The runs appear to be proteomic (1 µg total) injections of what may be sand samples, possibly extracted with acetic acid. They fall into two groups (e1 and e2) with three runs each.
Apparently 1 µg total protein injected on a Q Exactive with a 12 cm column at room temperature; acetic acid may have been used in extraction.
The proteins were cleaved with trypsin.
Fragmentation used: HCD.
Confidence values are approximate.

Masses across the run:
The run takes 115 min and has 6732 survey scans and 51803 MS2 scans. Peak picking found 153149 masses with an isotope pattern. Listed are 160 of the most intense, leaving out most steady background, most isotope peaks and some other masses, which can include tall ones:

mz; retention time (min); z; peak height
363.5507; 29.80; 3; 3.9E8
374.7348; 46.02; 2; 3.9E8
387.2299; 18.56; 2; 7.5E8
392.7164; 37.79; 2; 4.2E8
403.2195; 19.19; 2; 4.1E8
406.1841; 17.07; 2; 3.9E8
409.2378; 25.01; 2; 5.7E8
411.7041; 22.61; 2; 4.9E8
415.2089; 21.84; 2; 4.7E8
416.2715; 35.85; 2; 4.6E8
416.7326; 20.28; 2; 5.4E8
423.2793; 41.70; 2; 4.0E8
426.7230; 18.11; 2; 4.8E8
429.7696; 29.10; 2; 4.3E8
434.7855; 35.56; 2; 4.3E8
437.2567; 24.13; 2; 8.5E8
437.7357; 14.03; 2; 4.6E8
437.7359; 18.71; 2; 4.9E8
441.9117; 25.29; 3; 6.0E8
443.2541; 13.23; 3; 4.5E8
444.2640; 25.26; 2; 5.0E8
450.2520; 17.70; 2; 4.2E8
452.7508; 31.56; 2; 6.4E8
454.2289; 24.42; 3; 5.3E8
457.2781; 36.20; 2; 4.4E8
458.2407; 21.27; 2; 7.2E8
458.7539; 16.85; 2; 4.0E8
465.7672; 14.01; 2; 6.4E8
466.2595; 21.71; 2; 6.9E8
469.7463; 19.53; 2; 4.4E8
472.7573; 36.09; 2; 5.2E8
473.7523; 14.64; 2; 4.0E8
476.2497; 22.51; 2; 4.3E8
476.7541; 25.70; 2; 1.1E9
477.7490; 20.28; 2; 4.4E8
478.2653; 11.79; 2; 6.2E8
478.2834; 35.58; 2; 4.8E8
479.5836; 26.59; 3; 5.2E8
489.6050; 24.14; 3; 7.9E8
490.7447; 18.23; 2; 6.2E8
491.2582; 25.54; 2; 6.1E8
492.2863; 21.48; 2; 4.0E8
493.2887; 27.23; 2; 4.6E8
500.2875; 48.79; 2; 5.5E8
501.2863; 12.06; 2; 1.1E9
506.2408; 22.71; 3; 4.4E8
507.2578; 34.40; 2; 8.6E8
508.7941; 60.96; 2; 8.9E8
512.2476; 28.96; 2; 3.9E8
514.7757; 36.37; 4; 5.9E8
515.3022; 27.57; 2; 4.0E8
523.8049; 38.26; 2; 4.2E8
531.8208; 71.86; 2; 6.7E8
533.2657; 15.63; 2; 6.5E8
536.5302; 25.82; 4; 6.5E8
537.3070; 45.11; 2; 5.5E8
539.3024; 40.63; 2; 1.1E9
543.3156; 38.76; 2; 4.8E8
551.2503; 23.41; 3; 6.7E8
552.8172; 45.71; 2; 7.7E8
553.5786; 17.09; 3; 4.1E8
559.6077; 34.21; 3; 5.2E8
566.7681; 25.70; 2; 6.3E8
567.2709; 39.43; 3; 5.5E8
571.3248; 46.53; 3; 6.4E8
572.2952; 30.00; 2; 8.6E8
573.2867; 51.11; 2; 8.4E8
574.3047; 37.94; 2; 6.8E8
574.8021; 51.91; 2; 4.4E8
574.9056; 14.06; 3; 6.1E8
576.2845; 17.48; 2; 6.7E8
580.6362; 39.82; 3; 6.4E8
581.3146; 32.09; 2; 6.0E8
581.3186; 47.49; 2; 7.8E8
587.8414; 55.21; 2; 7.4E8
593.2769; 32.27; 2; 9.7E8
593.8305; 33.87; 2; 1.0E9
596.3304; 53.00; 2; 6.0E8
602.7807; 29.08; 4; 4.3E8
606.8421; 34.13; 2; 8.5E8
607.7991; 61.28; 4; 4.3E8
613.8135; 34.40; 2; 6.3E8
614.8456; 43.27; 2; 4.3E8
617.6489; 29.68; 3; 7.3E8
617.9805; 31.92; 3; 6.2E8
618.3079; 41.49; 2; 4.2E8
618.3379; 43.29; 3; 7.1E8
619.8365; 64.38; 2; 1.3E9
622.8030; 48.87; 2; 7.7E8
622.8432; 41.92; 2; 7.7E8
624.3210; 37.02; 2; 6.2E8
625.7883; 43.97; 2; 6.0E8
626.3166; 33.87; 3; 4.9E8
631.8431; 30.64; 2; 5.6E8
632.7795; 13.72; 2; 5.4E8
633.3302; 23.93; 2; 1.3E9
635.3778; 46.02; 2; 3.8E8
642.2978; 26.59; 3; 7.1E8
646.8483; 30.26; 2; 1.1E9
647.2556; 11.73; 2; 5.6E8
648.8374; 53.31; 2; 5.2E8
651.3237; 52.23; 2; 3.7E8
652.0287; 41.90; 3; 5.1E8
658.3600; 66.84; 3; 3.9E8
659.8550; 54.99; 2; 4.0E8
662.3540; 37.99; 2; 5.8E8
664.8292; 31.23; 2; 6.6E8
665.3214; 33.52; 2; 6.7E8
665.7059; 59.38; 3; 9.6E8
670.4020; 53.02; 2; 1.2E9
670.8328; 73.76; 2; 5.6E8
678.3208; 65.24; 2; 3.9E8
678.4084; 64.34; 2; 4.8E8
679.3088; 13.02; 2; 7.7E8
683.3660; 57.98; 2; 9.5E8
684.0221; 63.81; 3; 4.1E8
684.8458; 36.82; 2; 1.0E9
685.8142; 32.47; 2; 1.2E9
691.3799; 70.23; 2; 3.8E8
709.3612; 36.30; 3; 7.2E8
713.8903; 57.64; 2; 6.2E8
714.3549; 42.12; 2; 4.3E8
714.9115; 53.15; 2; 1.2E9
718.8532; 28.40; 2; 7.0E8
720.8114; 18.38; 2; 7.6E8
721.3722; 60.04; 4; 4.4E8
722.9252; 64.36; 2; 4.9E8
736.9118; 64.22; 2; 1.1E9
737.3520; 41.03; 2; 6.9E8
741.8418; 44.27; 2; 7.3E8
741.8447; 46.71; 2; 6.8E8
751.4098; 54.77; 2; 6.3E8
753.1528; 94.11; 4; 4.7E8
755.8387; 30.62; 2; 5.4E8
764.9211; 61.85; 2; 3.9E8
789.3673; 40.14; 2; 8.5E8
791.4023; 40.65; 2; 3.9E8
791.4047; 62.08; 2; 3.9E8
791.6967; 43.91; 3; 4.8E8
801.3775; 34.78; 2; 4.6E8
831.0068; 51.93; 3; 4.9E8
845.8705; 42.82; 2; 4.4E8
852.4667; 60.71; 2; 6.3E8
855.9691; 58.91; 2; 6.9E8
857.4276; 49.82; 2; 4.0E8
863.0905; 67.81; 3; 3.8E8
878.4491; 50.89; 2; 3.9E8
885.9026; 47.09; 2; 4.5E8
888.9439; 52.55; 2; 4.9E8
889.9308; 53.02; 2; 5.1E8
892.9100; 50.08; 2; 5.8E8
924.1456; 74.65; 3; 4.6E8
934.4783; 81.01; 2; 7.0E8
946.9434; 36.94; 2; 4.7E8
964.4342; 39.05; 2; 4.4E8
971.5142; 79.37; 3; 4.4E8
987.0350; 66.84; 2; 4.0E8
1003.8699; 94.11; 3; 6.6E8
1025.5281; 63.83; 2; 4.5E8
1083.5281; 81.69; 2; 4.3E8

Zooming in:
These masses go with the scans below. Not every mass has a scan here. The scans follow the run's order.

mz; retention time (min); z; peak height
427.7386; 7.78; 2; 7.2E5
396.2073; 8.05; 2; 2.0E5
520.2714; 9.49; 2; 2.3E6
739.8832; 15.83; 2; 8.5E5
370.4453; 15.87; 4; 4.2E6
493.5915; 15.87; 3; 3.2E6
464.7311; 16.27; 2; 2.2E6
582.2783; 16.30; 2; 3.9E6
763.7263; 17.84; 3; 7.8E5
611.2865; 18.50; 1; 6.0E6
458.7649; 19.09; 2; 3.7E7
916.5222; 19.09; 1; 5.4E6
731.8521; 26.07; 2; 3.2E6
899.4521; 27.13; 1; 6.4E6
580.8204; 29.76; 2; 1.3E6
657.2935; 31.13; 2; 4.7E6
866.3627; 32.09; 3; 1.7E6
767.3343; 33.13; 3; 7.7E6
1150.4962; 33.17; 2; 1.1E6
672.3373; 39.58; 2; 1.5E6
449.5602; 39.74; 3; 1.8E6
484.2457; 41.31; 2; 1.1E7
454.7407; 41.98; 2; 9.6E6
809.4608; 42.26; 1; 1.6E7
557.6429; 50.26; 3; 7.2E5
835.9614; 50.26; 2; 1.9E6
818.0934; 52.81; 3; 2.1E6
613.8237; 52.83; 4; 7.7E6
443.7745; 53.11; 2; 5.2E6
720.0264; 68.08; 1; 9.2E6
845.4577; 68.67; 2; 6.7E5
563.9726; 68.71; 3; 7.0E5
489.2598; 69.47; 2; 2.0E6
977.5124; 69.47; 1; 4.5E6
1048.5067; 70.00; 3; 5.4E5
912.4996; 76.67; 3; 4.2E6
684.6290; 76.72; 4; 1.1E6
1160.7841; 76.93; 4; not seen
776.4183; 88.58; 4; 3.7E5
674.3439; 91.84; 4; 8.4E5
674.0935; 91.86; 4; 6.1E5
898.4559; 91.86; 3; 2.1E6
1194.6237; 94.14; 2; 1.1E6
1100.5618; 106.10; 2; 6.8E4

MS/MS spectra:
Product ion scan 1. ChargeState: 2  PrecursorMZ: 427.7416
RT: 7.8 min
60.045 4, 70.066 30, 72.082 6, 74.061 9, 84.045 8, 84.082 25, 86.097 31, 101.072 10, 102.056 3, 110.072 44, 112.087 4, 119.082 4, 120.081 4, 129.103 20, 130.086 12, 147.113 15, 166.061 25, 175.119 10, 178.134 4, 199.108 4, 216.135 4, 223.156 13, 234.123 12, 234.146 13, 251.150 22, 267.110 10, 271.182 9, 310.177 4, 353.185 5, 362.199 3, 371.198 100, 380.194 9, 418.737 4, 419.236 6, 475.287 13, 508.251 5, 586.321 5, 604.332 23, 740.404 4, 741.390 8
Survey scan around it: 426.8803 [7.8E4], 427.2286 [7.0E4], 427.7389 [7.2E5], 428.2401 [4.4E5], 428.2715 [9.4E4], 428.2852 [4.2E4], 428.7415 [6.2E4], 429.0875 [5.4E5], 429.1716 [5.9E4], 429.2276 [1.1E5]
Annotated peaks:
147.113  y1+
234.146  y2+
475.287  y4+
604.332  y5+
741.390  y6+
371.198  y6++
251.150  b2+
380.194  b3+
129.103  y1-H2O+
130.086  y1-NH3+
216.135  y2-H2O+
586.321  y5-H2O+
223.156  a2+
418.737  precursor-H2O++
267.110  int HE
508.251  int HELQ
60.045  immonium S
84.045  immonium E-H2O
84.082  immonium K-NH3
86.097  immonium L/I
101.072  immonium Q
102.056  immonium E
110.072  immonium H
First choice: IHELQSK - 0.99

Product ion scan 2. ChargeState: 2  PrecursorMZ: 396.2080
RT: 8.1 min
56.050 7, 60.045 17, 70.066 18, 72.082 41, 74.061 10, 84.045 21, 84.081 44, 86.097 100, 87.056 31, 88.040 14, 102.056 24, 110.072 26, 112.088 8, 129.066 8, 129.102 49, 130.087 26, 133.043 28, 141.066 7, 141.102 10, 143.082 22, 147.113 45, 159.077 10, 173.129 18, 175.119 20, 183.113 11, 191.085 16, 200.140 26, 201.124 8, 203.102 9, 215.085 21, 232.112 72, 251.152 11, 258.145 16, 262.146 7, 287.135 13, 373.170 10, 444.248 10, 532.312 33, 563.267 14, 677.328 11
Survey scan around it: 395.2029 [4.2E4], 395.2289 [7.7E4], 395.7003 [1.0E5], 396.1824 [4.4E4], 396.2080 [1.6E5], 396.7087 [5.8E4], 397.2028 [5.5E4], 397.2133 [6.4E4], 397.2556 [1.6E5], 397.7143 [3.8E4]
Annotated peaks:
147.113  y1+
532.312  y5+
129.102  y1-H2O+
130.087  y1-NH3+
444.248  y4-NH3+
258.145  y5-NH3++
133.043  a1+
232.112  a2+
287.135  int ATN
72.082  immonium V
74.061  immonium T
84.081  immonium K-NH3
87.056  immonium N
First choice: C[Carbamidomethyl]VATNVK - 0.85

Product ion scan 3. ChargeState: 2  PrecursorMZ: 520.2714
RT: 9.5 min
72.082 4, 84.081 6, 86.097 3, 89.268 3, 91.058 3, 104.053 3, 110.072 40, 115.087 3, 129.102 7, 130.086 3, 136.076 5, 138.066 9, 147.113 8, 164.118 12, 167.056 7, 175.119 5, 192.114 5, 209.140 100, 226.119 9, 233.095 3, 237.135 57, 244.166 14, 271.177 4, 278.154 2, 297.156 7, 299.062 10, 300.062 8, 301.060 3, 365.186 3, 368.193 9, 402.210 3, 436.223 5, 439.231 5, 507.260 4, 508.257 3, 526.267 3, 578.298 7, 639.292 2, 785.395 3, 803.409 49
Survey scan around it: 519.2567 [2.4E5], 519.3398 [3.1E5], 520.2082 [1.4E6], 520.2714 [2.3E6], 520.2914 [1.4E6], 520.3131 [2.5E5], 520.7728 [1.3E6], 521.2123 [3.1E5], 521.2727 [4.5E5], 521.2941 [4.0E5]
Annotated peaks:
147.113  y1+
278.154  y2+
365.186  y3+
436.223  y4+
507.260  y5+
578.298  y6+
803.409  y8+
402.210  y8++
237.135  b2+
129.102  y1-H2O+
130.086  y1-NH3+
785.395  y8-H2O+
209.140  a2+
226.119  int PQ
297.156  int PQA
368.193  int PQAA
439.231  int PQAAA
72.082  immonium V
84.081  immonium K-NH3
104.053  immonium M
110.072  immonium H
First choice: HVPQAAASMK - 0.99

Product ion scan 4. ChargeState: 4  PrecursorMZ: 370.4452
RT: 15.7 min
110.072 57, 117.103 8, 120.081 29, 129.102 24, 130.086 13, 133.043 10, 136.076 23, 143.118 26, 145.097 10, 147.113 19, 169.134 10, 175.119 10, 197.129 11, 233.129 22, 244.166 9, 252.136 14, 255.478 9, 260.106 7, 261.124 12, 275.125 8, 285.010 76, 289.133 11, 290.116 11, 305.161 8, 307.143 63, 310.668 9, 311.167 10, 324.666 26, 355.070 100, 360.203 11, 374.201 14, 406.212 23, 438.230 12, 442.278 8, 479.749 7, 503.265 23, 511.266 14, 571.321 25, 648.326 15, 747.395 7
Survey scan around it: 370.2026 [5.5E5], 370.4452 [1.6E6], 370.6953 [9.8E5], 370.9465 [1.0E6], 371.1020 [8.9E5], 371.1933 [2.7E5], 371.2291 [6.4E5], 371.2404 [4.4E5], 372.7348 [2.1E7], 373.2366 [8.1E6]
Annotated peaks:
147.113  y1+
307.143  y2+
406.212  y3+
503.265  y4+
252.136  y4++
261.124  b2+
511.266  b4+
648.326  b5+
324.666  b5++
747.395  b6+
438.230  b7++
129.102  y1-H2O+
130.086  y1-NH3+
289.133  y2-H2O+
290.116  y2-NH3+
479.749  b8-H2O++
233.129  a2+
169.134  int PV-CO
197.129  int PV
260.106  int VC[Carbamidomethyl]
275.125  int HH
110.072  immonium H
133.043  immonium C(cam)
136.076  immonium Y
First choice: PYIHHVQTPVC[Carbamidomethyl]K - 0.99

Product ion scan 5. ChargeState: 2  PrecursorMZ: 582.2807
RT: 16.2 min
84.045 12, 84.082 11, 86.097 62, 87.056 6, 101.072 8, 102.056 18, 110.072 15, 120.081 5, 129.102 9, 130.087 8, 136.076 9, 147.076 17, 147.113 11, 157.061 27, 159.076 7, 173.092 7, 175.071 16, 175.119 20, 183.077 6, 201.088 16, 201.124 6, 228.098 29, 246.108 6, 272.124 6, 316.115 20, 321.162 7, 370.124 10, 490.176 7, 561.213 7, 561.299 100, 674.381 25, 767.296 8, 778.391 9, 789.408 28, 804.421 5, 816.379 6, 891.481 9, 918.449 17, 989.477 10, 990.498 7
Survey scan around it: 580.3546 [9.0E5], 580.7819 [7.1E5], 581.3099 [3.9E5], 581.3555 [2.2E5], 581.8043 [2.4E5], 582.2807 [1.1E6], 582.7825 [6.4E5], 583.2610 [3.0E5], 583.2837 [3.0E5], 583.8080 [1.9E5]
Annotated peaks:
175.119  y1+
561.299  y5+
674.381  y6+
789.408  y7+
918.449  y8+
175.071  b2+
246.108  b3+
490.176  b5+
157.061  b2-H2O+
228.098  b3-H2O+
147.076  a2+
159.076  int SA
173.092  int AE-CO
183.077  int AE-H2O
201.088  int AE
316.115  int AED
84.045  immonium E-H2O
86.097  immonium L/I
102.056  immonium E
First choice: SSAEDLPTTSR - 0.99

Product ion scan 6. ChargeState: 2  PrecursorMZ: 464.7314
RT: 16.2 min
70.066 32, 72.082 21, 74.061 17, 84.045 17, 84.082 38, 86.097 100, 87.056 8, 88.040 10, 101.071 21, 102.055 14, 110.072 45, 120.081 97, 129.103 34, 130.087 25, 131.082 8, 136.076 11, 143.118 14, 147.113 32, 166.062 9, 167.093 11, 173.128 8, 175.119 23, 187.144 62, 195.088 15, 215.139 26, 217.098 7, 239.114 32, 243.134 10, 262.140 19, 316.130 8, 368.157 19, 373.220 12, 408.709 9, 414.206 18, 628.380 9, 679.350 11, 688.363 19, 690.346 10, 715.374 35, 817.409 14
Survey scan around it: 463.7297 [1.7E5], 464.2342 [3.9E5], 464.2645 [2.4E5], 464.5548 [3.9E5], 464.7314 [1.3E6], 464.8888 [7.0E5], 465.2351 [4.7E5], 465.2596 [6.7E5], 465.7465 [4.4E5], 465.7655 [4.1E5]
Annotated peaks:
147.113  y1+
262.140  y2+
690.346  y5+
414.206  y6++
239.114  b2+
368.157  b3+
129.103  y1-H2O+
130.087  y1-NH3+
74.061  a1+
84.045  immonium E-H2O
84.082  immonium K-NH3
86.097  immonium L/I
88.040  immonium D
102.055  immonium E
110.072  immonium H
First choice: THEWLDK - 0.99

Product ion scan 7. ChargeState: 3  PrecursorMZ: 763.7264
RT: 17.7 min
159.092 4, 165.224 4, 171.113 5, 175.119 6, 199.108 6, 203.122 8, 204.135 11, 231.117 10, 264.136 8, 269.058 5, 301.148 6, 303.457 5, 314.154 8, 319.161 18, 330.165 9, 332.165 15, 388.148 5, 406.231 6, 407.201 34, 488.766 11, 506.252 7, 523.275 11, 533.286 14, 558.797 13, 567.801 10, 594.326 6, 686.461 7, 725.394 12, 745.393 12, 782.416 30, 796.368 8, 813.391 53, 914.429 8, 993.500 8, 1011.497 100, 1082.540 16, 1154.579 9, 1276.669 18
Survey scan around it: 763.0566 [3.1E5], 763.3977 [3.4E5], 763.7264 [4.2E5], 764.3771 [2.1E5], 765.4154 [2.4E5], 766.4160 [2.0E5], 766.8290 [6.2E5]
Annotated peaks:
175.119  y1+
330.165  y5++
813.391  y7+
407.201  y7++
1011.497  y9+
506.252  y9++
1082.540  y10+
725.394  b9+
782.416  b10+
488.766  b12++
567.801  b14++
1276.669  b16+
796.368  y7-NH3+
993.500  y9-H2O+
523.275  b13-H2O++
558.797  b14-H2O++
171.113  int LG
199.108  int PT
First choice: KPLGGGGSAGPPSAAAPTPGNQNQR isolated at M+2 - 0.90

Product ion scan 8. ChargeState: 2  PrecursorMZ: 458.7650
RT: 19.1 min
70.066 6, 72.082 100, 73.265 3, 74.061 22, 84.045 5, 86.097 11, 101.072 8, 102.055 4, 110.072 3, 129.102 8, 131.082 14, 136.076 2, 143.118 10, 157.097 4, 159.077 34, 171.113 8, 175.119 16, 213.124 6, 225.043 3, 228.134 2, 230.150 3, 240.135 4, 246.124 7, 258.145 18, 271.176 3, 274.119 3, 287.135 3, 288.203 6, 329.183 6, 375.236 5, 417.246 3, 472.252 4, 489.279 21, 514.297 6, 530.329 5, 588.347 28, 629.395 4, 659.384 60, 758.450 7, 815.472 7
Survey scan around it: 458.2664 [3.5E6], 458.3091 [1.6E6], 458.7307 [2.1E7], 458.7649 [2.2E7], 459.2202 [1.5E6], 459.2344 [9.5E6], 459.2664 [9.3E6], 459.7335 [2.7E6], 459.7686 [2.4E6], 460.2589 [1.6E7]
Annotated peaks:
175.119  y1+
288.203  y2+
375.236  y3+
489.279  y4+
588.347  y5+
659.384  y6+
758.450  y7+
815.472  y8+
159.077  b2+
258.145  b3+
329.183  b4+
271.176  y2-NH3+
472.252  y4-NH3+
240.135  b3-H2O+
74.061  a1+
131.082  a2+
230.150  a3+
129.102  int GV-CO
143.118  int VA-CO
157.097  int GV
171.113  int VA
228.134  int GVA
72.082  immonium V
86.097  immonium L/I
First choice: TGVAVNSLR - 0.99

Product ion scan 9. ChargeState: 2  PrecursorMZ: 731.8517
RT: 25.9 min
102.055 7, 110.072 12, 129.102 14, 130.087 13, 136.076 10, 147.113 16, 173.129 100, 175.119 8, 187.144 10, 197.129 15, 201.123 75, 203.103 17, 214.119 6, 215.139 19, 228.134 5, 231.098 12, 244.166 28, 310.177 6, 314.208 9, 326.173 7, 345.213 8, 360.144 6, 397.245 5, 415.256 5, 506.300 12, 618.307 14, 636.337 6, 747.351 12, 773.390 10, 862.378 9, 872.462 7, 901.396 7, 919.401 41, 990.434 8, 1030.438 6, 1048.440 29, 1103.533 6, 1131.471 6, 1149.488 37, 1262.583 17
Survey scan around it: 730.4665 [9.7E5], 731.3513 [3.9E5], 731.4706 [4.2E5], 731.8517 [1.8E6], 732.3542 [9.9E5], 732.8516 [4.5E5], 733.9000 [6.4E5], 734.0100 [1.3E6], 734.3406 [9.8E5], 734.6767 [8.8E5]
Annotated peaks:
147.113  y1+
244.166  y2+
345.213  y3+
618.307  y6+
747.351  y7+
862.378  y8+
919.401  y9+
1048.440  y10+
1149.488  y11+
1262.583  y12+
201.123  b2+
314.208  b3+
415.256  b4+
129.102  y1-H2O+
130.087  y1-NH3+
901.396  y9-H2O+
1030.438  y10-H2O+
1131.471  y11-H2O+
397.245  b4-H2O+
173.129  a2+
187.144  int LT-CO
197.129  int LT-H2O
203.103  int TE-CO
215.139  int LT
231.098  int TE
102.055  immonium E
First choice: SILTEGDEGSETPK - 0.99

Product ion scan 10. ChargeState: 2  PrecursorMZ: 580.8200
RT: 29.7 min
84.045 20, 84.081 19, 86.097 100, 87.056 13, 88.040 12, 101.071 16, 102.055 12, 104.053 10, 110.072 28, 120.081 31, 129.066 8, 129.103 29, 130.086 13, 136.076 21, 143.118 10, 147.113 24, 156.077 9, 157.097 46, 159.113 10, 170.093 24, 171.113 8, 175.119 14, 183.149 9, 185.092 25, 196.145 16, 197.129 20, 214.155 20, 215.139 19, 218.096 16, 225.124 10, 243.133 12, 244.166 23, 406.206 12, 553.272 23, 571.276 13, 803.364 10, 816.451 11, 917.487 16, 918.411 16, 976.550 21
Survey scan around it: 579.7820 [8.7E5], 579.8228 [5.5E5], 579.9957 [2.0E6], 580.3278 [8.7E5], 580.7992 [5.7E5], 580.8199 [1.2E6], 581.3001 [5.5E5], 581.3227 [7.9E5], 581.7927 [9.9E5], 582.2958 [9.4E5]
Annotated peaks:
147.113  y1+
976.550  y10+
185.092  b2+
129.103  y1-H2O+
130.086  y1-NH3+
157.097  a2+
84.081  immonium K-NH3
86.097  immonium L/I
136.076  immonium Y
First choice: SPPGIAAYGVTK - 0.60

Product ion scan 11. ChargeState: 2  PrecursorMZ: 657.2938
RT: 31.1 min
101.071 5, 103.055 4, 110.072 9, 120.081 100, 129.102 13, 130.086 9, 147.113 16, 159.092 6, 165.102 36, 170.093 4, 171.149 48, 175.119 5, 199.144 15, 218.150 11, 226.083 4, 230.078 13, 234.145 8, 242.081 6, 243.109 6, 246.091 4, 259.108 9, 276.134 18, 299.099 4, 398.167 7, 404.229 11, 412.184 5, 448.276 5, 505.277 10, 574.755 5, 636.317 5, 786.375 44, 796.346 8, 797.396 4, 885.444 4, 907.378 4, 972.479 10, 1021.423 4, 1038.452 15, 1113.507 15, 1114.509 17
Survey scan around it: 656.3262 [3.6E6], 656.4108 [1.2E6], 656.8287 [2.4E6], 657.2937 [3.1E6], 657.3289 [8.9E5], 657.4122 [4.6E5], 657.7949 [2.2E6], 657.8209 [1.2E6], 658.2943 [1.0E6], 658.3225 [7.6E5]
Annotated peaks:
147.113  y1+
218.150  y2+
404.229  y3+
505.277  y4+
636.317  y5+
796.346  y6+
1038.452  y8+
276.134  b2+
129.102  y1-H2O+
130.086  y1-NH3+
907.378  y7-NH3+
1021.423  y8-NH3+
574.755  y9-H2O++
259.108  b2-NH3+
243.109  int QN
101.071  immonium Q
120.081  immonium F
159.092  immonium W
First choice: FQNQC[Carbamidomethyl]MTWAK - 0.99

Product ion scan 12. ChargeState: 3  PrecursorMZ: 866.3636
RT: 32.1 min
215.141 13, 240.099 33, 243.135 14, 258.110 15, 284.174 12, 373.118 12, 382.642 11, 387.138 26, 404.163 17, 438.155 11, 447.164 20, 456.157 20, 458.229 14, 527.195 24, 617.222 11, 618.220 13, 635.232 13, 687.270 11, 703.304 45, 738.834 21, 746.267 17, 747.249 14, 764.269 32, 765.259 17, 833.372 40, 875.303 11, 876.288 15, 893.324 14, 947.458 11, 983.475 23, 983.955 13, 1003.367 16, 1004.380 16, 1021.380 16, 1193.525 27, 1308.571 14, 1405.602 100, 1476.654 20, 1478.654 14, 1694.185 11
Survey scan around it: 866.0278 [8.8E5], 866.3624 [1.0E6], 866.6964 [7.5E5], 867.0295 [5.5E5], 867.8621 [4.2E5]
Annotated peaks:
284.174  y2+
833.372  y6+
1193.525  y9+
1308.571  y10+
1405.602  y11+
703.304  y11++
1476.654  y12+
738.834  y12++
404.163  b3+
635.232  b5+
764.269  b6+
893.324  b7+
1021.380  b8+
240.099  b2-NH3+
387.138  b3-NH3+
617.222  b5-H2O+
746.267  b6-H2O+
747.249  b6-NH3+
875.303  b7-H2O+
876.288  b7-NH3+
1003.367  b8-H2O+
258.110  int EQ
373.118  int PDC[Carbamidomethyl]
618.220  b5-H2O+ M+1
First choice: QQM[Oxidation]C[Carbamidomethyl]AEEQVAPDC[Carbamidomethyl]SINQC[Carbamidomethyl]FHK isolated at M+1 - 0.99

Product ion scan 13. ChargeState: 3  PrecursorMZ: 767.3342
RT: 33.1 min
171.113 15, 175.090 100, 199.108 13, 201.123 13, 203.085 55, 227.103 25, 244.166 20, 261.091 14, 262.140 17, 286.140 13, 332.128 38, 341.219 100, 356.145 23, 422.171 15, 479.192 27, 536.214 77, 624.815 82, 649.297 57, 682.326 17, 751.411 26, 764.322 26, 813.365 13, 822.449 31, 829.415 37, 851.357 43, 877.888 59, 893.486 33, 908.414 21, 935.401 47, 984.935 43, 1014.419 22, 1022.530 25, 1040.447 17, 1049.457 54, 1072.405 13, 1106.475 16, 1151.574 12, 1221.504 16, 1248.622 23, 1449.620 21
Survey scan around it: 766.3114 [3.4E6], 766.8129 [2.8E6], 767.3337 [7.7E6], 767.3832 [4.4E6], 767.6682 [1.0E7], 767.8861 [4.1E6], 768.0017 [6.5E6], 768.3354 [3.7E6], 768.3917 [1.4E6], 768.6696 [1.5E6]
Annotated peaks:
262.140  y2+
422.171  y3+
479.192  y4+
536.214  y5+
649.297  y6+
764.322  y7+
851.357  y8+
1014.419  y9+
813.365  y14++
877.888  y15++
935.401  y16++
984.935  y17++
1049.457  y18++
203.085  b2+
332.128  b3+
1449.620  b12+
1040.447  y18-H2O++
175.090  a2+
199.108  int PT
261.091  int ME
First choice: AMEVDERPTEQYSDIGGC[Carbamidomethyl]DK - 0.99
Likely interfering peptide: GLDPEEAASSVHPPK, charge 2, m/z 767.38; its peaks: b2+ 171.113, y2+ 244.166, b3+ 286.140, y3+ 341.219, y7+ 751.411, y8+ 822.449, y9+ 893.486, y10+ 1022.530, y11+ 1151.574, y12+ 1248.622

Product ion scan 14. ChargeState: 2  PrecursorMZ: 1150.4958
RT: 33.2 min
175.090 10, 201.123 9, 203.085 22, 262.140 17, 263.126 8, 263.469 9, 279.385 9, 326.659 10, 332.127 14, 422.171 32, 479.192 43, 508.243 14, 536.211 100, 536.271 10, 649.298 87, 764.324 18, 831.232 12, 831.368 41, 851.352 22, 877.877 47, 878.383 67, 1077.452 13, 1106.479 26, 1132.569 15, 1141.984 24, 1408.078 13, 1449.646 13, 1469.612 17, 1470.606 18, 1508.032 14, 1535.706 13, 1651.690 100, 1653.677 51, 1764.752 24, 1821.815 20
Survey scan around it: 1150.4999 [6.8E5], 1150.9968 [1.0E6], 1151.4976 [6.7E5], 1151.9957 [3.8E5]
Same neutral mass as scan 13, at another charge and at about the same time. The peaks in common include that scan's y2+, y3+, y4+, y5+, y6+, y7+, y8+ and y15++.
Annotated peaks:
262.140  y2+
422.171  y3+
479.192  y4+
536.211  y5+
649.298  y6+
764.324  y7+
851.352  y8+
1469.612  y13+
877.877  y15++
203.085  b2+
332.127  b3+
831.368  b7+
1449.646  b12+
1651.690  b14+
1764.752  b15+
1821.815  b16+
1077.452  b19++
175.090  a2+
1141.984  precursor-NH3++
878.383  y15++ M+1
1470.606  y13+ M+1
First choice: AMEVDERPTEQYSDIGGC[Carbamidomethyl]DK - 0.99

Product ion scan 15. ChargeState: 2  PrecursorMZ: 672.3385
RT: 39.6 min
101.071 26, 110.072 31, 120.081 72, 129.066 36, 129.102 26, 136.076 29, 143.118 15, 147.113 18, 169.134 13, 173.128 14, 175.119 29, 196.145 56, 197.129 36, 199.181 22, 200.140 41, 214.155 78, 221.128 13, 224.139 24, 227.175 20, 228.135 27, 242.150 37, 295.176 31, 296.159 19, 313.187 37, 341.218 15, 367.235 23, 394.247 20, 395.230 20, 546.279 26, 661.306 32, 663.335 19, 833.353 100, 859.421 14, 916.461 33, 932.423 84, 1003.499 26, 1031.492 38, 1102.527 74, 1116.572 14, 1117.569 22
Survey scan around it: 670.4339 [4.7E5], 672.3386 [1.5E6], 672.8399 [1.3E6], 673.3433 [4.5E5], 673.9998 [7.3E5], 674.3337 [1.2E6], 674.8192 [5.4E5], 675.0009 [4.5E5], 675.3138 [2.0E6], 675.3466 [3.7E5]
Annotated peaks:
175.119  y1+
546.279  y4+
661.306  y5+
833.353  y7+
932.423  y8+
1031.492  y9+
1102.527  y10+
242.150  b2+
313.187  b3+
224.139  b2-H2O+
295.176  b3-H2O+
296.159  b3-NH3+
394.247  b4-H2O+
395.230  b4-NH3+
101.071  a1+
214.155  a2+
663.335  precursor-H2O++
First choice: QIAVVGDDQWGR - 0.99

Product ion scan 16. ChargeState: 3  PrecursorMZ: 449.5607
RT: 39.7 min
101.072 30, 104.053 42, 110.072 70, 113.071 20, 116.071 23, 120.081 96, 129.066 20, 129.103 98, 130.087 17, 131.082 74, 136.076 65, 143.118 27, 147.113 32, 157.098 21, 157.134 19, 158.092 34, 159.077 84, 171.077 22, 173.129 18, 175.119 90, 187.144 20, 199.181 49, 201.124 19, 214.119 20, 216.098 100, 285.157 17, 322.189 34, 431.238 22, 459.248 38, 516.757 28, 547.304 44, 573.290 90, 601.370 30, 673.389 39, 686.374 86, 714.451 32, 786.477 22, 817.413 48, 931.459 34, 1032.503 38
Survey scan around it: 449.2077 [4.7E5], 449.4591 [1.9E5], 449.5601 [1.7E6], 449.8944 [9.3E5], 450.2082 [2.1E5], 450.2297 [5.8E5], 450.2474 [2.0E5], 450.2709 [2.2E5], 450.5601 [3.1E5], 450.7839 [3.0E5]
Annotated peaks:
175.119  y1+
322.189  y2+
459.248  y3+
573.290  y4+
686.374  y5+
817.413  y6+
931.459  y7+
1032.503  y8+
516.757  y8++
159.077  b2+
216.098  b3+
158.092  y1-NH3+
131.082  a2+
129.103  int GV-CO
157.098  int GV
173.129  int VT-CO
201.124  int VT
214.119  int GGV
104.053  immonium M
110.072  immonium H
120.081  immonium F
First choice: TGGVTNMLNHFR - 0.99

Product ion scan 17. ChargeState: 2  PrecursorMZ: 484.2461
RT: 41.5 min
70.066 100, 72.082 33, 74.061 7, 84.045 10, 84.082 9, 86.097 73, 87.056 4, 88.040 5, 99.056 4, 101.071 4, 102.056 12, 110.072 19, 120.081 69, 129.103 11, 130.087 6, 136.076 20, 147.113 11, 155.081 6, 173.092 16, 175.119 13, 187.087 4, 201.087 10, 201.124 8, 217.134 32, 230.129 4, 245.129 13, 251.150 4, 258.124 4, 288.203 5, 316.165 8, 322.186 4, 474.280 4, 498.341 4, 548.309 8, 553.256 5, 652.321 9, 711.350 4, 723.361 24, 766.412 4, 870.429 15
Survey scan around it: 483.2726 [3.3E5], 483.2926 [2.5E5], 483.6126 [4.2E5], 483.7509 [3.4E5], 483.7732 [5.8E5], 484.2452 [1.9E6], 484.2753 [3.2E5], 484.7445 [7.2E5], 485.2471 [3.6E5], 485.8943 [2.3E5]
Annotated peaks:
175.119  y1+
553.256  y4+
652.321  y5+
723.361  y6+
870.429  y7+
245.129  b2+
316.165  b3+
217.134  a2+
70.066  immonium P
72.082  immonium V
120.081  immonium F
First choice: PFAVC[Carbamidomethyl]FAR - 0.99

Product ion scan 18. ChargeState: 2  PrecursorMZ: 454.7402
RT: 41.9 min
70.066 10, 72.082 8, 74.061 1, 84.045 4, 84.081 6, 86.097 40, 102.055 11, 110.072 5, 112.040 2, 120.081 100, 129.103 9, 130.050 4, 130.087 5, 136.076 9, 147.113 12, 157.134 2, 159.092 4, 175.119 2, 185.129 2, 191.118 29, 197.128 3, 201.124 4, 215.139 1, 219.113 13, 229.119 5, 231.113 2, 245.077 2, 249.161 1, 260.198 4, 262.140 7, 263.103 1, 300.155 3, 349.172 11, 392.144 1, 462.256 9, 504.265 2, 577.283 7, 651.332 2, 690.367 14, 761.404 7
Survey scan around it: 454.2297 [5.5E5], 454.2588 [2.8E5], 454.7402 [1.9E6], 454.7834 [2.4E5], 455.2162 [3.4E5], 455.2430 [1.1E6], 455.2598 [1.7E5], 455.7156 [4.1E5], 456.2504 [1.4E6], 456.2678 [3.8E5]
Annotated peaks:
147.113  y1+
262.140  y2+
349.172  y3+
462.256  y4+
577.283  y5+
690.367  y6+
761.404  y7+
219.113  b2+
129.103  y1-H2O+
130.087  y1-NH3+
191.118  a2+
157.134  int AL-CO
185.129  int AL
201.124  int LS
229.119  int LD
300.155  int ALD
84.081  immonium K-NH3
86.097  immonium L/I
120.081  immonium F
First choice: FALDLSDK - 0.99

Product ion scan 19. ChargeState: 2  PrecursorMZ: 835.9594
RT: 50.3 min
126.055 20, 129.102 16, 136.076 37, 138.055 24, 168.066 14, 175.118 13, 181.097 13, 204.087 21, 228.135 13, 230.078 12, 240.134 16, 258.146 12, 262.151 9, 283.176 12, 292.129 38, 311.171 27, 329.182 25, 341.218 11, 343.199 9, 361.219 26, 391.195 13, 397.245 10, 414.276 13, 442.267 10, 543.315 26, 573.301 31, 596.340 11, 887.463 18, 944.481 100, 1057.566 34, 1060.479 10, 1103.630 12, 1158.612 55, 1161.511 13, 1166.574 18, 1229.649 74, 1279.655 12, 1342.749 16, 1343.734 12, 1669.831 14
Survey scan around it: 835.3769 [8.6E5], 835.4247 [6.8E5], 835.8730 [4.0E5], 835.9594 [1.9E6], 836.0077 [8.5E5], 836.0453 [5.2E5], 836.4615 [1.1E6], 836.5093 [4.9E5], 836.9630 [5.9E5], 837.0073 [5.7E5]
Annotated peaks:
175.118  y1+
262.151  y2+
361.219  y3+
573.301  y5+
887.463  y8+
944.481  y9+
1057.566  y10+
1158.612  y11+
1229.649  y12+
258.146  b3+
329.182  b4+
442.267  b5+
240.134  b3-H2O+
311.171  b4-H2O+
596.340  b7-H2O+
129.102  a2+
228.135  int NL
343.199  int GTAI
First choice: VGTAIATIGSNLPDVSR - 0.99

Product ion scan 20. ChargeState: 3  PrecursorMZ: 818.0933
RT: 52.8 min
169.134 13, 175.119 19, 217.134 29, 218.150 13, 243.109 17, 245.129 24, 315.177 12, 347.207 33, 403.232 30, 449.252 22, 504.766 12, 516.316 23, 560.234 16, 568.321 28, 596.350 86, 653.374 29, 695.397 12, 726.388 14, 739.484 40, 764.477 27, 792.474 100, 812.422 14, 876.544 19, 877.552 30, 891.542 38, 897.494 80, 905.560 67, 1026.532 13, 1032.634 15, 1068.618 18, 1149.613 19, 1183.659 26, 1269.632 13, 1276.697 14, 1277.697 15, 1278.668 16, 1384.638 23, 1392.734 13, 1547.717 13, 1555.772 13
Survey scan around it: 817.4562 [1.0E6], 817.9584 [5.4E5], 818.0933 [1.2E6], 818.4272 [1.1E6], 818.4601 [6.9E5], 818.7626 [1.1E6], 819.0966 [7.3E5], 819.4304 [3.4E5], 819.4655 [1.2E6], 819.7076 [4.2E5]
Annotated peaks:
218.150  y2+
403.232  y4+
516.316  y5+
653.374  y6+
897.494  y8+
449.252  y8++
1026.532  y9+
1269.632  y11+
1384.638  y12+
1547.717  y13+
315.177  b3+
596.350  b6+
347.207  b7++
792.474  b8+
905.560  b9+
1068.618  b10+
1183.659  b11+
1555.772  b14+
504.766  y9-H2O++
764.477  a8+
812.422  precursor-NH3+++
217.134  int PF-CO
245.129  int PF
First choice: TGRPALPVLYDNEEPFHIGQAK - 0.99

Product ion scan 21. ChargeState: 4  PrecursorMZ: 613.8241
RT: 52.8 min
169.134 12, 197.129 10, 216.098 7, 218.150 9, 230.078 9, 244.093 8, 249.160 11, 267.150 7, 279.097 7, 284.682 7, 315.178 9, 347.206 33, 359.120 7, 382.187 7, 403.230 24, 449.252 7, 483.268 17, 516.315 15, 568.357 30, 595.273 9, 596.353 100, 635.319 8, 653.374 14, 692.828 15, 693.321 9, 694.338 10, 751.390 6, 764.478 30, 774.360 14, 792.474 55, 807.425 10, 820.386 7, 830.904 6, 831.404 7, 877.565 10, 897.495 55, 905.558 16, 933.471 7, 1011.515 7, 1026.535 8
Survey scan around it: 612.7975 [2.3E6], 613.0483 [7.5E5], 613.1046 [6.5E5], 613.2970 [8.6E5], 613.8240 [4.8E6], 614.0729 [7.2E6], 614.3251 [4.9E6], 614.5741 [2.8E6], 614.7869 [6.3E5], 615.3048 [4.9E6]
The same neutral mass as scan 20, in a different charge state and at about the same time. Recurring here: that scan's b9+, y2+, y4+, y5+, y6+, y8+, y8++ and y9+.
Annotated peaks:
218.150  y2+
403.230  y4+
516.315  y5+
653.374  y6+
897.495  y8+
449.252  y8++
1026.535  y9+
635.319  y11++
692.828  y12++
774.360  y13++
830.904  y14++
315.178  b3+
483.268  b5+
596.353  b6+
347.206  b7++
792.474  b8+
905.558  b9+
568.357  a6+
764.478  a8+
877.565  a9+
169.134  int PV-CO
197.129  int PV
216.098  int NE-CO
230.078  int DN
244.093  int NE
279.097  int YD
359.120  int DNE
382.187  int PFH
831.404  y14++ M+1
First choice: TGRPALPVLYDNEEPFHIGQAK - 0.99

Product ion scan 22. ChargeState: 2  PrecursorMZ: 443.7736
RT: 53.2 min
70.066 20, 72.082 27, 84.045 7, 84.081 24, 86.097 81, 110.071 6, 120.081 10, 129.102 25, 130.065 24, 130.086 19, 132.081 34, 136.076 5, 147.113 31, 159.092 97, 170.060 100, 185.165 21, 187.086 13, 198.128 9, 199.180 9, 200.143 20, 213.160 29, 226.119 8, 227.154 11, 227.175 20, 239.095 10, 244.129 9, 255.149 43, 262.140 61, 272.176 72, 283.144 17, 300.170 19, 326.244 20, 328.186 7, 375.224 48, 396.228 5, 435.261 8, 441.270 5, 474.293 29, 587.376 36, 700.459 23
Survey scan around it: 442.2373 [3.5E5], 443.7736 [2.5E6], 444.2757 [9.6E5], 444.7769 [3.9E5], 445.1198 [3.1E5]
Annotated peaks:
147.113  y1+
262.140  y2+
375.224  y3+
474.293  y4+
587.376  y5+
700.459  y6+
300.170  b2+
129.102  y1-H2O+
130.086  y1-NH3+
244.129  y2-H2O+
272.176  a2+
435.261  precursor-NH3++
185.165  int IV-CO
199.180  int LI-CO
213.160  int IV
227.175  int LI
326.244  int LIV
328.186  int VID
441.270  int IVID
72.082  immonium V
84.081  immonium K-NH3
86.097  immonium L/I
159.092  immonium W
First choice: WLIVIDK - 0.99

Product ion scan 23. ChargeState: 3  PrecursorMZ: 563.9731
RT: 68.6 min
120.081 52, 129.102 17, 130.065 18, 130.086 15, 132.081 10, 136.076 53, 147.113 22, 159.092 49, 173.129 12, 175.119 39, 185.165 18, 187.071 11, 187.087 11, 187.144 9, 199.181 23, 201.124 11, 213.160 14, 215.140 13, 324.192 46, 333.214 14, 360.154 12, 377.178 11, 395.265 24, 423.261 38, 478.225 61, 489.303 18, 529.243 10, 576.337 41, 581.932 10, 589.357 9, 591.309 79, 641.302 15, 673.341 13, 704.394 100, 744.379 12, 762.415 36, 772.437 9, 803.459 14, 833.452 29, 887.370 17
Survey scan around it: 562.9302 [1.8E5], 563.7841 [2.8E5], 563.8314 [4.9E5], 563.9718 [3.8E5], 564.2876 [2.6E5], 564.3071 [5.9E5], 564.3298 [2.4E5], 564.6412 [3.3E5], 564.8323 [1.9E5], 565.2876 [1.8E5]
Annotated peaks:
147.113  y1+
333.214  y3+
489.303  y5+
576.337  y6+
762.415  y7+
833.452  y8+
129.102  y1-H2O+
130.086  y1-NH3+
159.092  immonium W
First choice: WSSLQAAIAWSGVSVK - 0.99

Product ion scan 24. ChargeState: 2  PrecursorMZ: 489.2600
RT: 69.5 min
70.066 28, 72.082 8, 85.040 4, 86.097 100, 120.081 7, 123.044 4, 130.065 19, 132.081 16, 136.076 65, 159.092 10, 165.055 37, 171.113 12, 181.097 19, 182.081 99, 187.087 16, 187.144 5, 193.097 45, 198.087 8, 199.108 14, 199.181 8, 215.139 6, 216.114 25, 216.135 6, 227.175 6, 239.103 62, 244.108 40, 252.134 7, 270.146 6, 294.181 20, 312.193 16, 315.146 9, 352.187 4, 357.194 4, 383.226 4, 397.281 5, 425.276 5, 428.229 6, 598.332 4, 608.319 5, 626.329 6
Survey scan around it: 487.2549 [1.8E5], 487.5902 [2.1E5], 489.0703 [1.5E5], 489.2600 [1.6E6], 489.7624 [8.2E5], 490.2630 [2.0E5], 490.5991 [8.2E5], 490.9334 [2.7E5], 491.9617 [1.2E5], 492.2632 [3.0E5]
Annotated peaks:
182.081  y1+
239.103  y2+
352.187  y3+
244.108  b2+
315.146  b3+
626.329  b6+
608.319  b6-H2O+
216.114  a2+
598.332  a6+
171.113  int LG
181.097  int PT-H2O
187.144  int TL-CO
199.108  int PT
199.181  int LL-CO
215.139  int TL
227.175  int LL
252.134  int APT-H2O
270.146  int APT
294.181  int PTL-H2O
312.193  int PTL
425.276  int PTLL
70.066  immonium P
86.097  immonium L/I
136.076  immonium Y
159.092  immonium W
First choice: GWAPTLLGY - 0.98

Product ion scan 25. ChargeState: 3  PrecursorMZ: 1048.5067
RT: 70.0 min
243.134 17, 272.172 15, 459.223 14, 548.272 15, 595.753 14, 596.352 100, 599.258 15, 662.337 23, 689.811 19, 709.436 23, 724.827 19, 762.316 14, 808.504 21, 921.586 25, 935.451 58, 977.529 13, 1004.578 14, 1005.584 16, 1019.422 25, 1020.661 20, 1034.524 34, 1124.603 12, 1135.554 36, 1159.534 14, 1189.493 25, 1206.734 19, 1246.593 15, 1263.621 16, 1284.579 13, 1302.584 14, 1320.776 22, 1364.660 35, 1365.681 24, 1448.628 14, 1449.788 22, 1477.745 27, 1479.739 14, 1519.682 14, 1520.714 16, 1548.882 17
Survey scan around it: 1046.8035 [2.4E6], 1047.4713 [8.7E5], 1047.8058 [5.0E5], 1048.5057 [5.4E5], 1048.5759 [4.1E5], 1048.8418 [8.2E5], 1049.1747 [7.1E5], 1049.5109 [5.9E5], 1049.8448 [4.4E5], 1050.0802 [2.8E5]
Annotated peaks:
662.337  y6+
935.451  y8+
1034.524  y9+
1135.554  y10+
1263.621  y11+
1364.660  y12+
1477.745  y13+
1479.739  y26++
599.258  b5+
762.316  b6+
1019.422  b8+
1448.628  b13+
724.827  b13++
1519.682  b14+
459.223  y8-H2O++
1246.593  y11-NH3+
1189.493  b10-H2O+
1302.584  b11-H2O+
First choice: GQFHEYQESTIGAAFLTQTVC[Carbamidomethyl]LDDATIK - 0.90

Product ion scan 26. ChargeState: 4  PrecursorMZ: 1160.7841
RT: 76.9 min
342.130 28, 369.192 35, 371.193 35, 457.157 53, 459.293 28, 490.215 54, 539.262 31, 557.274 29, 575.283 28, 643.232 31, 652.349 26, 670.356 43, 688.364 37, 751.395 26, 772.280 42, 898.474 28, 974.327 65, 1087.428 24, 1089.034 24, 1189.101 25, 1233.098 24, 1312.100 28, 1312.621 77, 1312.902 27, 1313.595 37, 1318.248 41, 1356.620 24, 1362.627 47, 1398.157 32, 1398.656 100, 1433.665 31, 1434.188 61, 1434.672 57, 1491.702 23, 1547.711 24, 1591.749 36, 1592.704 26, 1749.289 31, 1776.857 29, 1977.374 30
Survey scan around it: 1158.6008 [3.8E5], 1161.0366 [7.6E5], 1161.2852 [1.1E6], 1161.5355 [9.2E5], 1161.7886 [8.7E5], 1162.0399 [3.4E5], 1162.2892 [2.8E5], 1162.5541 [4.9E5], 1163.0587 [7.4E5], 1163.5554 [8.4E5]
Annotated peaks:
459.293  y4+
751.395  y6+
898.474  y7+
1776.857  y15+
1312.100  y22++
1362.627  y23++
1398.157  y24++
1433.665  y25++
1547.711  y27++
1318.248  y34+++
575.283  b5+
688.364  b6+
369.192  b3-H2O+
557.274  b5-H2O+
670.356  b6-H2O+
342.130  int PED
371.193  int DLAA
457.157  int PEDD
643.232  int PEDDW
772.280  int PEDDWE
1398.656  y24++ M+1
First choice: WISTSIPEDDWESDLAATC[Carbamidomethyl]SAEYHVHNAC[Carbamidomethyl]SPVLFYEAIQK - 0.90

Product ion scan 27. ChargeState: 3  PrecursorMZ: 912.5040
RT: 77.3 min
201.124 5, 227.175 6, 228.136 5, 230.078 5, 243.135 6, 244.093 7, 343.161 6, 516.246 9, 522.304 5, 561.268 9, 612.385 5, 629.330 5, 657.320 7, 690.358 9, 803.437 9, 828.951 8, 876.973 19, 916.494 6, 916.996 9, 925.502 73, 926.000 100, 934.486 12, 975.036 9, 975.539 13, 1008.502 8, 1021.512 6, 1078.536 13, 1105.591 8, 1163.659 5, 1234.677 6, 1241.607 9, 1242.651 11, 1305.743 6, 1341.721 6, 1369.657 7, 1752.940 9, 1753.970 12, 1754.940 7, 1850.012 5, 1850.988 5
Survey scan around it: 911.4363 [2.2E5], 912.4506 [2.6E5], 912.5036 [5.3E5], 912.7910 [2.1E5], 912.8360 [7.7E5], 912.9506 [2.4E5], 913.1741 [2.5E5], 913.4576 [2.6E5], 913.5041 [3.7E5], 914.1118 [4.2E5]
Annotated peaks:
522.304  y4+
1105.591  y9+
1242.651  y10+
1341.721  y11+
1752.940  y16+
876.973  y16++
1850.012  y17+
925.502  y17++
975.036  y18++
561.268  b5+
916.494  y17-H2O++
916.996  y17-NH3++
657.320  b6-NH3+
343.161  int DNL
926.000  y17++ M+1
975.539  y18++ M+1
First choice: AFDNLLIVPPGSGIVHQVNLEYLAR - 0.90

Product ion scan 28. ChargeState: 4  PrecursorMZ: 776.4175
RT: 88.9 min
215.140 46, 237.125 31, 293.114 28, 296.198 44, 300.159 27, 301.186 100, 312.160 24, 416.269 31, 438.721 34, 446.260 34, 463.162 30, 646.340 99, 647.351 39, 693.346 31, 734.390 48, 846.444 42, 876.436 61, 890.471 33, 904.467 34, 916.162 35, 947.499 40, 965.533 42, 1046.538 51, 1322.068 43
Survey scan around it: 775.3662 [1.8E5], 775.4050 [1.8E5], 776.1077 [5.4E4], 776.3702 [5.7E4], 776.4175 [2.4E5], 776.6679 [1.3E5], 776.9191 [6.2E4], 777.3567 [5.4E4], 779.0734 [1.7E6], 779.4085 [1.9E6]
Annotated peaks:
446.260  y4+
646.340  y6+
876.436  y8+
438.721  y8++
1046.538  y10+
215.140  b2+
First choice: LTYENIATVVFSHPLIGTVGLTEAEAVEK isolated at M+1 - 0.55

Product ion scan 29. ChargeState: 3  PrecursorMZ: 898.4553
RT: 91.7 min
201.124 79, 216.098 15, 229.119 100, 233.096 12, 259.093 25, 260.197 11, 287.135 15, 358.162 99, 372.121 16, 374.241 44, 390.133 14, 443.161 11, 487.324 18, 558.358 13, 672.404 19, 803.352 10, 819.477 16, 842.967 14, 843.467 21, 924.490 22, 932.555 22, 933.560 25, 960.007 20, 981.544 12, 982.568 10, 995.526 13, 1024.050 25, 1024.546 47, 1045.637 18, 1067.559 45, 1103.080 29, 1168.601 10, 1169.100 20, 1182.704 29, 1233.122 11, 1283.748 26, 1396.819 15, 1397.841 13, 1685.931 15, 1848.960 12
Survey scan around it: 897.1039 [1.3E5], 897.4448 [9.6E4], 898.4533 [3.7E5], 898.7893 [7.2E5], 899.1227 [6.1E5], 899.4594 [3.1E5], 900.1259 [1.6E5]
Annotated peaks:
260.197  y2+
374.241  y3+
487.324  y4+
558.358  y5+
672.404  y6+
819.477  y7+
932.555  y8+
1045.637  y9+
1182.704  y10+
1283.748  y11+
1396.819  y12+
842.967  y14++
924.490  y15++
960.007  y16++
995.526  y17++
1024.050  y18++
1067.559  y19++
1103.080  y20++
1168.601  y21++
1233.122  y22++
229.119  b2+
358.162  b3+
201.124  a2+
216.098  int ASG
259.093  int EE
287.135  int ASGA
372.121  int EEM-H2O
390.133  int EEM
843.467  y14++ M+1
933.560  y8+ M+1
1024.546  y18++ M+1
1169.100  y21++ M+1
First choice: VEEMASGAAYC[Carbamidomethyl]QLTHLLFNAINLK - 0.99

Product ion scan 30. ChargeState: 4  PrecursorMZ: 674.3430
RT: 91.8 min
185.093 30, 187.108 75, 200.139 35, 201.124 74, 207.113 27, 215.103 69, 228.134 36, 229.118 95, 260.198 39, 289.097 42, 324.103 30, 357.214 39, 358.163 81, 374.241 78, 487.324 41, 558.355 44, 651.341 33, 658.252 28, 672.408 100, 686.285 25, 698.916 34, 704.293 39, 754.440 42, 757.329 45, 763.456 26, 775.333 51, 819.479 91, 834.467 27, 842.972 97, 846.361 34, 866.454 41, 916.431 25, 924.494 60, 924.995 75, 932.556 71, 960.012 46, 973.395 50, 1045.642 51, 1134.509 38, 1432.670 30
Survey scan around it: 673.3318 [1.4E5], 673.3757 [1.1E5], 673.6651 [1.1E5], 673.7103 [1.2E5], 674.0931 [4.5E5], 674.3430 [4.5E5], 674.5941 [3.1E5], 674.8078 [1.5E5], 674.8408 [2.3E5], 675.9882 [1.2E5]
Annotated peaks:
260.198  y2+
374.241  y3+
487.324  y4+
558.355  y5+
672.408  y6+
819.479  y7+
932.556  y8+
1045.642  y9+
698.916  y12++
842.972  y14++
924.494  y15++
960.012  y16++
229.118  b2+
358.163  b3+
704.293  b7+
775.333  b8+
846.361  b9+
357.214  y3-NH3+
754.440  y13-NH3++
834.467  y14-NH3++
686.285  b7-H2O+
757.329  b8-H2O+
201.124  a2+
200.139  int IN-CO
228.134  int IN
289.097  int C[Carbamidomethyl]Q
324.103  int YC[Carbamidomethyl]
924.995  y15++ M+1
First choice: VEEMASGAAYC[Carbamidomethyl]QLTHLLFNAINLK isolated at M+1 - 0.99

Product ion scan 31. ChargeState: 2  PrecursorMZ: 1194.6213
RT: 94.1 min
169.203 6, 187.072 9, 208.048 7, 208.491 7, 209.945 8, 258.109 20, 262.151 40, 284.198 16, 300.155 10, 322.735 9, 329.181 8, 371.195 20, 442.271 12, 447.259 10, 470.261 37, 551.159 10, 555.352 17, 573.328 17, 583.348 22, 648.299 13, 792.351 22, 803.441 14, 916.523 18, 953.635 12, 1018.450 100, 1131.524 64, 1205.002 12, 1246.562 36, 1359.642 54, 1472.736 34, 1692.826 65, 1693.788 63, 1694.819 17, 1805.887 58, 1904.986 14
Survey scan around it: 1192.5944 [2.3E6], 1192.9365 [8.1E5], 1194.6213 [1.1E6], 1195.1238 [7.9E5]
Annotated peaks:
262.151  y2+
648.299  y6+
792.351  y8+
1018.450  y10+
1131.524  y11+
1246.562  y12+
1359.642  y13+
1472.736  y14+
1692.826  y16+
1805.887  y17+
1904.986  y18+
284.198  b3+
583.348  b6+
916.523  b9+
555.352  a6+
187.072  int GE
258.109  int GEA
300.155  int IGE
371.195  int IGEA
First choice: LIGEAVLGYILDLPESGPSSDSR - 0.99

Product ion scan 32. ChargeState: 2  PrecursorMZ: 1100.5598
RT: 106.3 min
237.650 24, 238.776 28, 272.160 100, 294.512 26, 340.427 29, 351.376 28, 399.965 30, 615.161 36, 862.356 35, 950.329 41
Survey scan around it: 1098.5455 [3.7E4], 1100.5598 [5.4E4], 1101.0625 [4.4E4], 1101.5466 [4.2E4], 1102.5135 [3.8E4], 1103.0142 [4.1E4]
Annotated peaks:
272.160  y3+
First choice: TLEIDGDVEIQTVTINDAPGV isolated at M+1 - 0.60

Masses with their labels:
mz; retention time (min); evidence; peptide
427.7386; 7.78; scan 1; IHELQSK
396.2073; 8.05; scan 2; C[Carbamidomethyl]VATNVK
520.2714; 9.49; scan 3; HVPQAAASMK
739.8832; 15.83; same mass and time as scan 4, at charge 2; PYIHHVQTPVC[Carbamidomethyl]K
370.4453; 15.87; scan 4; PYIHHVQTPVC[Carbamidomethyl]K
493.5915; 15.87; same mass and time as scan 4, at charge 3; PYIHHVQTPVC[Carbamidomethyl]K
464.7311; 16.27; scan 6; THEWLDK
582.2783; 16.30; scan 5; SSAEDLPTTSR
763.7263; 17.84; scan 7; KPLGGGGSAGPPSAAAPTPGNQNQR isolated at M+2
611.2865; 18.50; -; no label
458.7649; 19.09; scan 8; TGVAVNSLR
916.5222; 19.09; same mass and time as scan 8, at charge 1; TGVAVNSLR
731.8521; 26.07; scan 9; SILTEGDEGSETPK
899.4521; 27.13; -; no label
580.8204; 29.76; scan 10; SPPGIAAYGVTK (uncertain)
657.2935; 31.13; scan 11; FQNQC[Carbamidomethyl]MTWAK
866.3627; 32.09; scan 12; QQM[Oxidation]C[Carbamidomethyl]AEEQVAPDC[Carbamidomethyl]SINQC[Carbamidomethyl]FHK isolated at M+1
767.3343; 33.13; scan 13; AMEVDERPTEQYSDIGGC[Carbamidomethyl]DK
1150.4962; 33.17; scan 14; AMEVDERPTEQYSDIGGC[Carbamidomethyl]DK
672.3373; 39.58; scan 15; QIAVVGDDQWGR
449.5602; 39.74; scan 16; TGGVTNMLNHFR
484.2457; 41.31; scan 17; PFAVC[Carbamidomethyl]FAR
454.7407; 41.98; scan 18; FALDLSDK
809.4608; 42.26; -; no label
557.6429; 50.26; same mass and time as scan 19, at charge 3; VGTAIATIGSNLPDVSR
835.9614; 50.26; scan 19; VGTAIATIGSNLPDVSR
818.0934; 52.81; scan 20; TGRPALPVLYDNEEPFHIGQAK
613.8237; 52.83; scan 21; TGRPALPVLYDNEEPFHIGQAK
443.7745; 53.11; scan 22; WLIVIDK
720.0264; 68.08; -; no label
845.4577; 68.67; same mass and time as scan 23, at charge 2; WSSLQAAIAWSGVSVK
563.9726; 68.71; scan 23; WSSLQAAIAWSGVSVK
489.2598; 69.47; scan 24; GWAPTLLGY
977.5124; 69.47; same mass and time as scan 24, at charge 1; GWAPTLLGY
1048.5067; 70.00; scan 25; GQFHEYQESTIGAAFLTQTVC[Carbamidomethyl]LDDATIK
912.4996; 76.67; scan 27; AFDNLLIVPPGSGIVHQVNLEYLAR
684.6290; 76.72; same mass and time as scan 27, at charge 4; AFDNLLIVPPGSGIVHQVNLEYLAR
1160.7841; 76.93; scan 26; WISTSIPEDDWESDLAATC[Carbamidomethyl]SAEYHVHNAC[Carbamidomethyl]SPVLFYEAIQK
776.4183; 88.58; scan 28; LTYENIATVVFSHPLIGTVGLTEAEAVEK isolated at M+1 (uncertain)
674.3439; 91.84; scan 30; VEEMASGAAYC[Carbamidomethyl]QLTHLLFNAINLK isolated at M+1
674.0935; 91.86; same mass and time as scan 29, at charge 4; VEEMASGAAYC[Carbamidomethyl]QLTHLLFNAINLK
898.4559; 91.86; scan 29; VEEMASGAAYC[Carbamidomethyl]QLTHLLFNAINLK
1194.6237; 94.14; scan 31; LIGEAVLGYILDLPESGPSSDSR
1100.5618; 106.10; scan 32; TLEIDGDVEIQTVTINDAPGV isolated at M+1 (uncertain)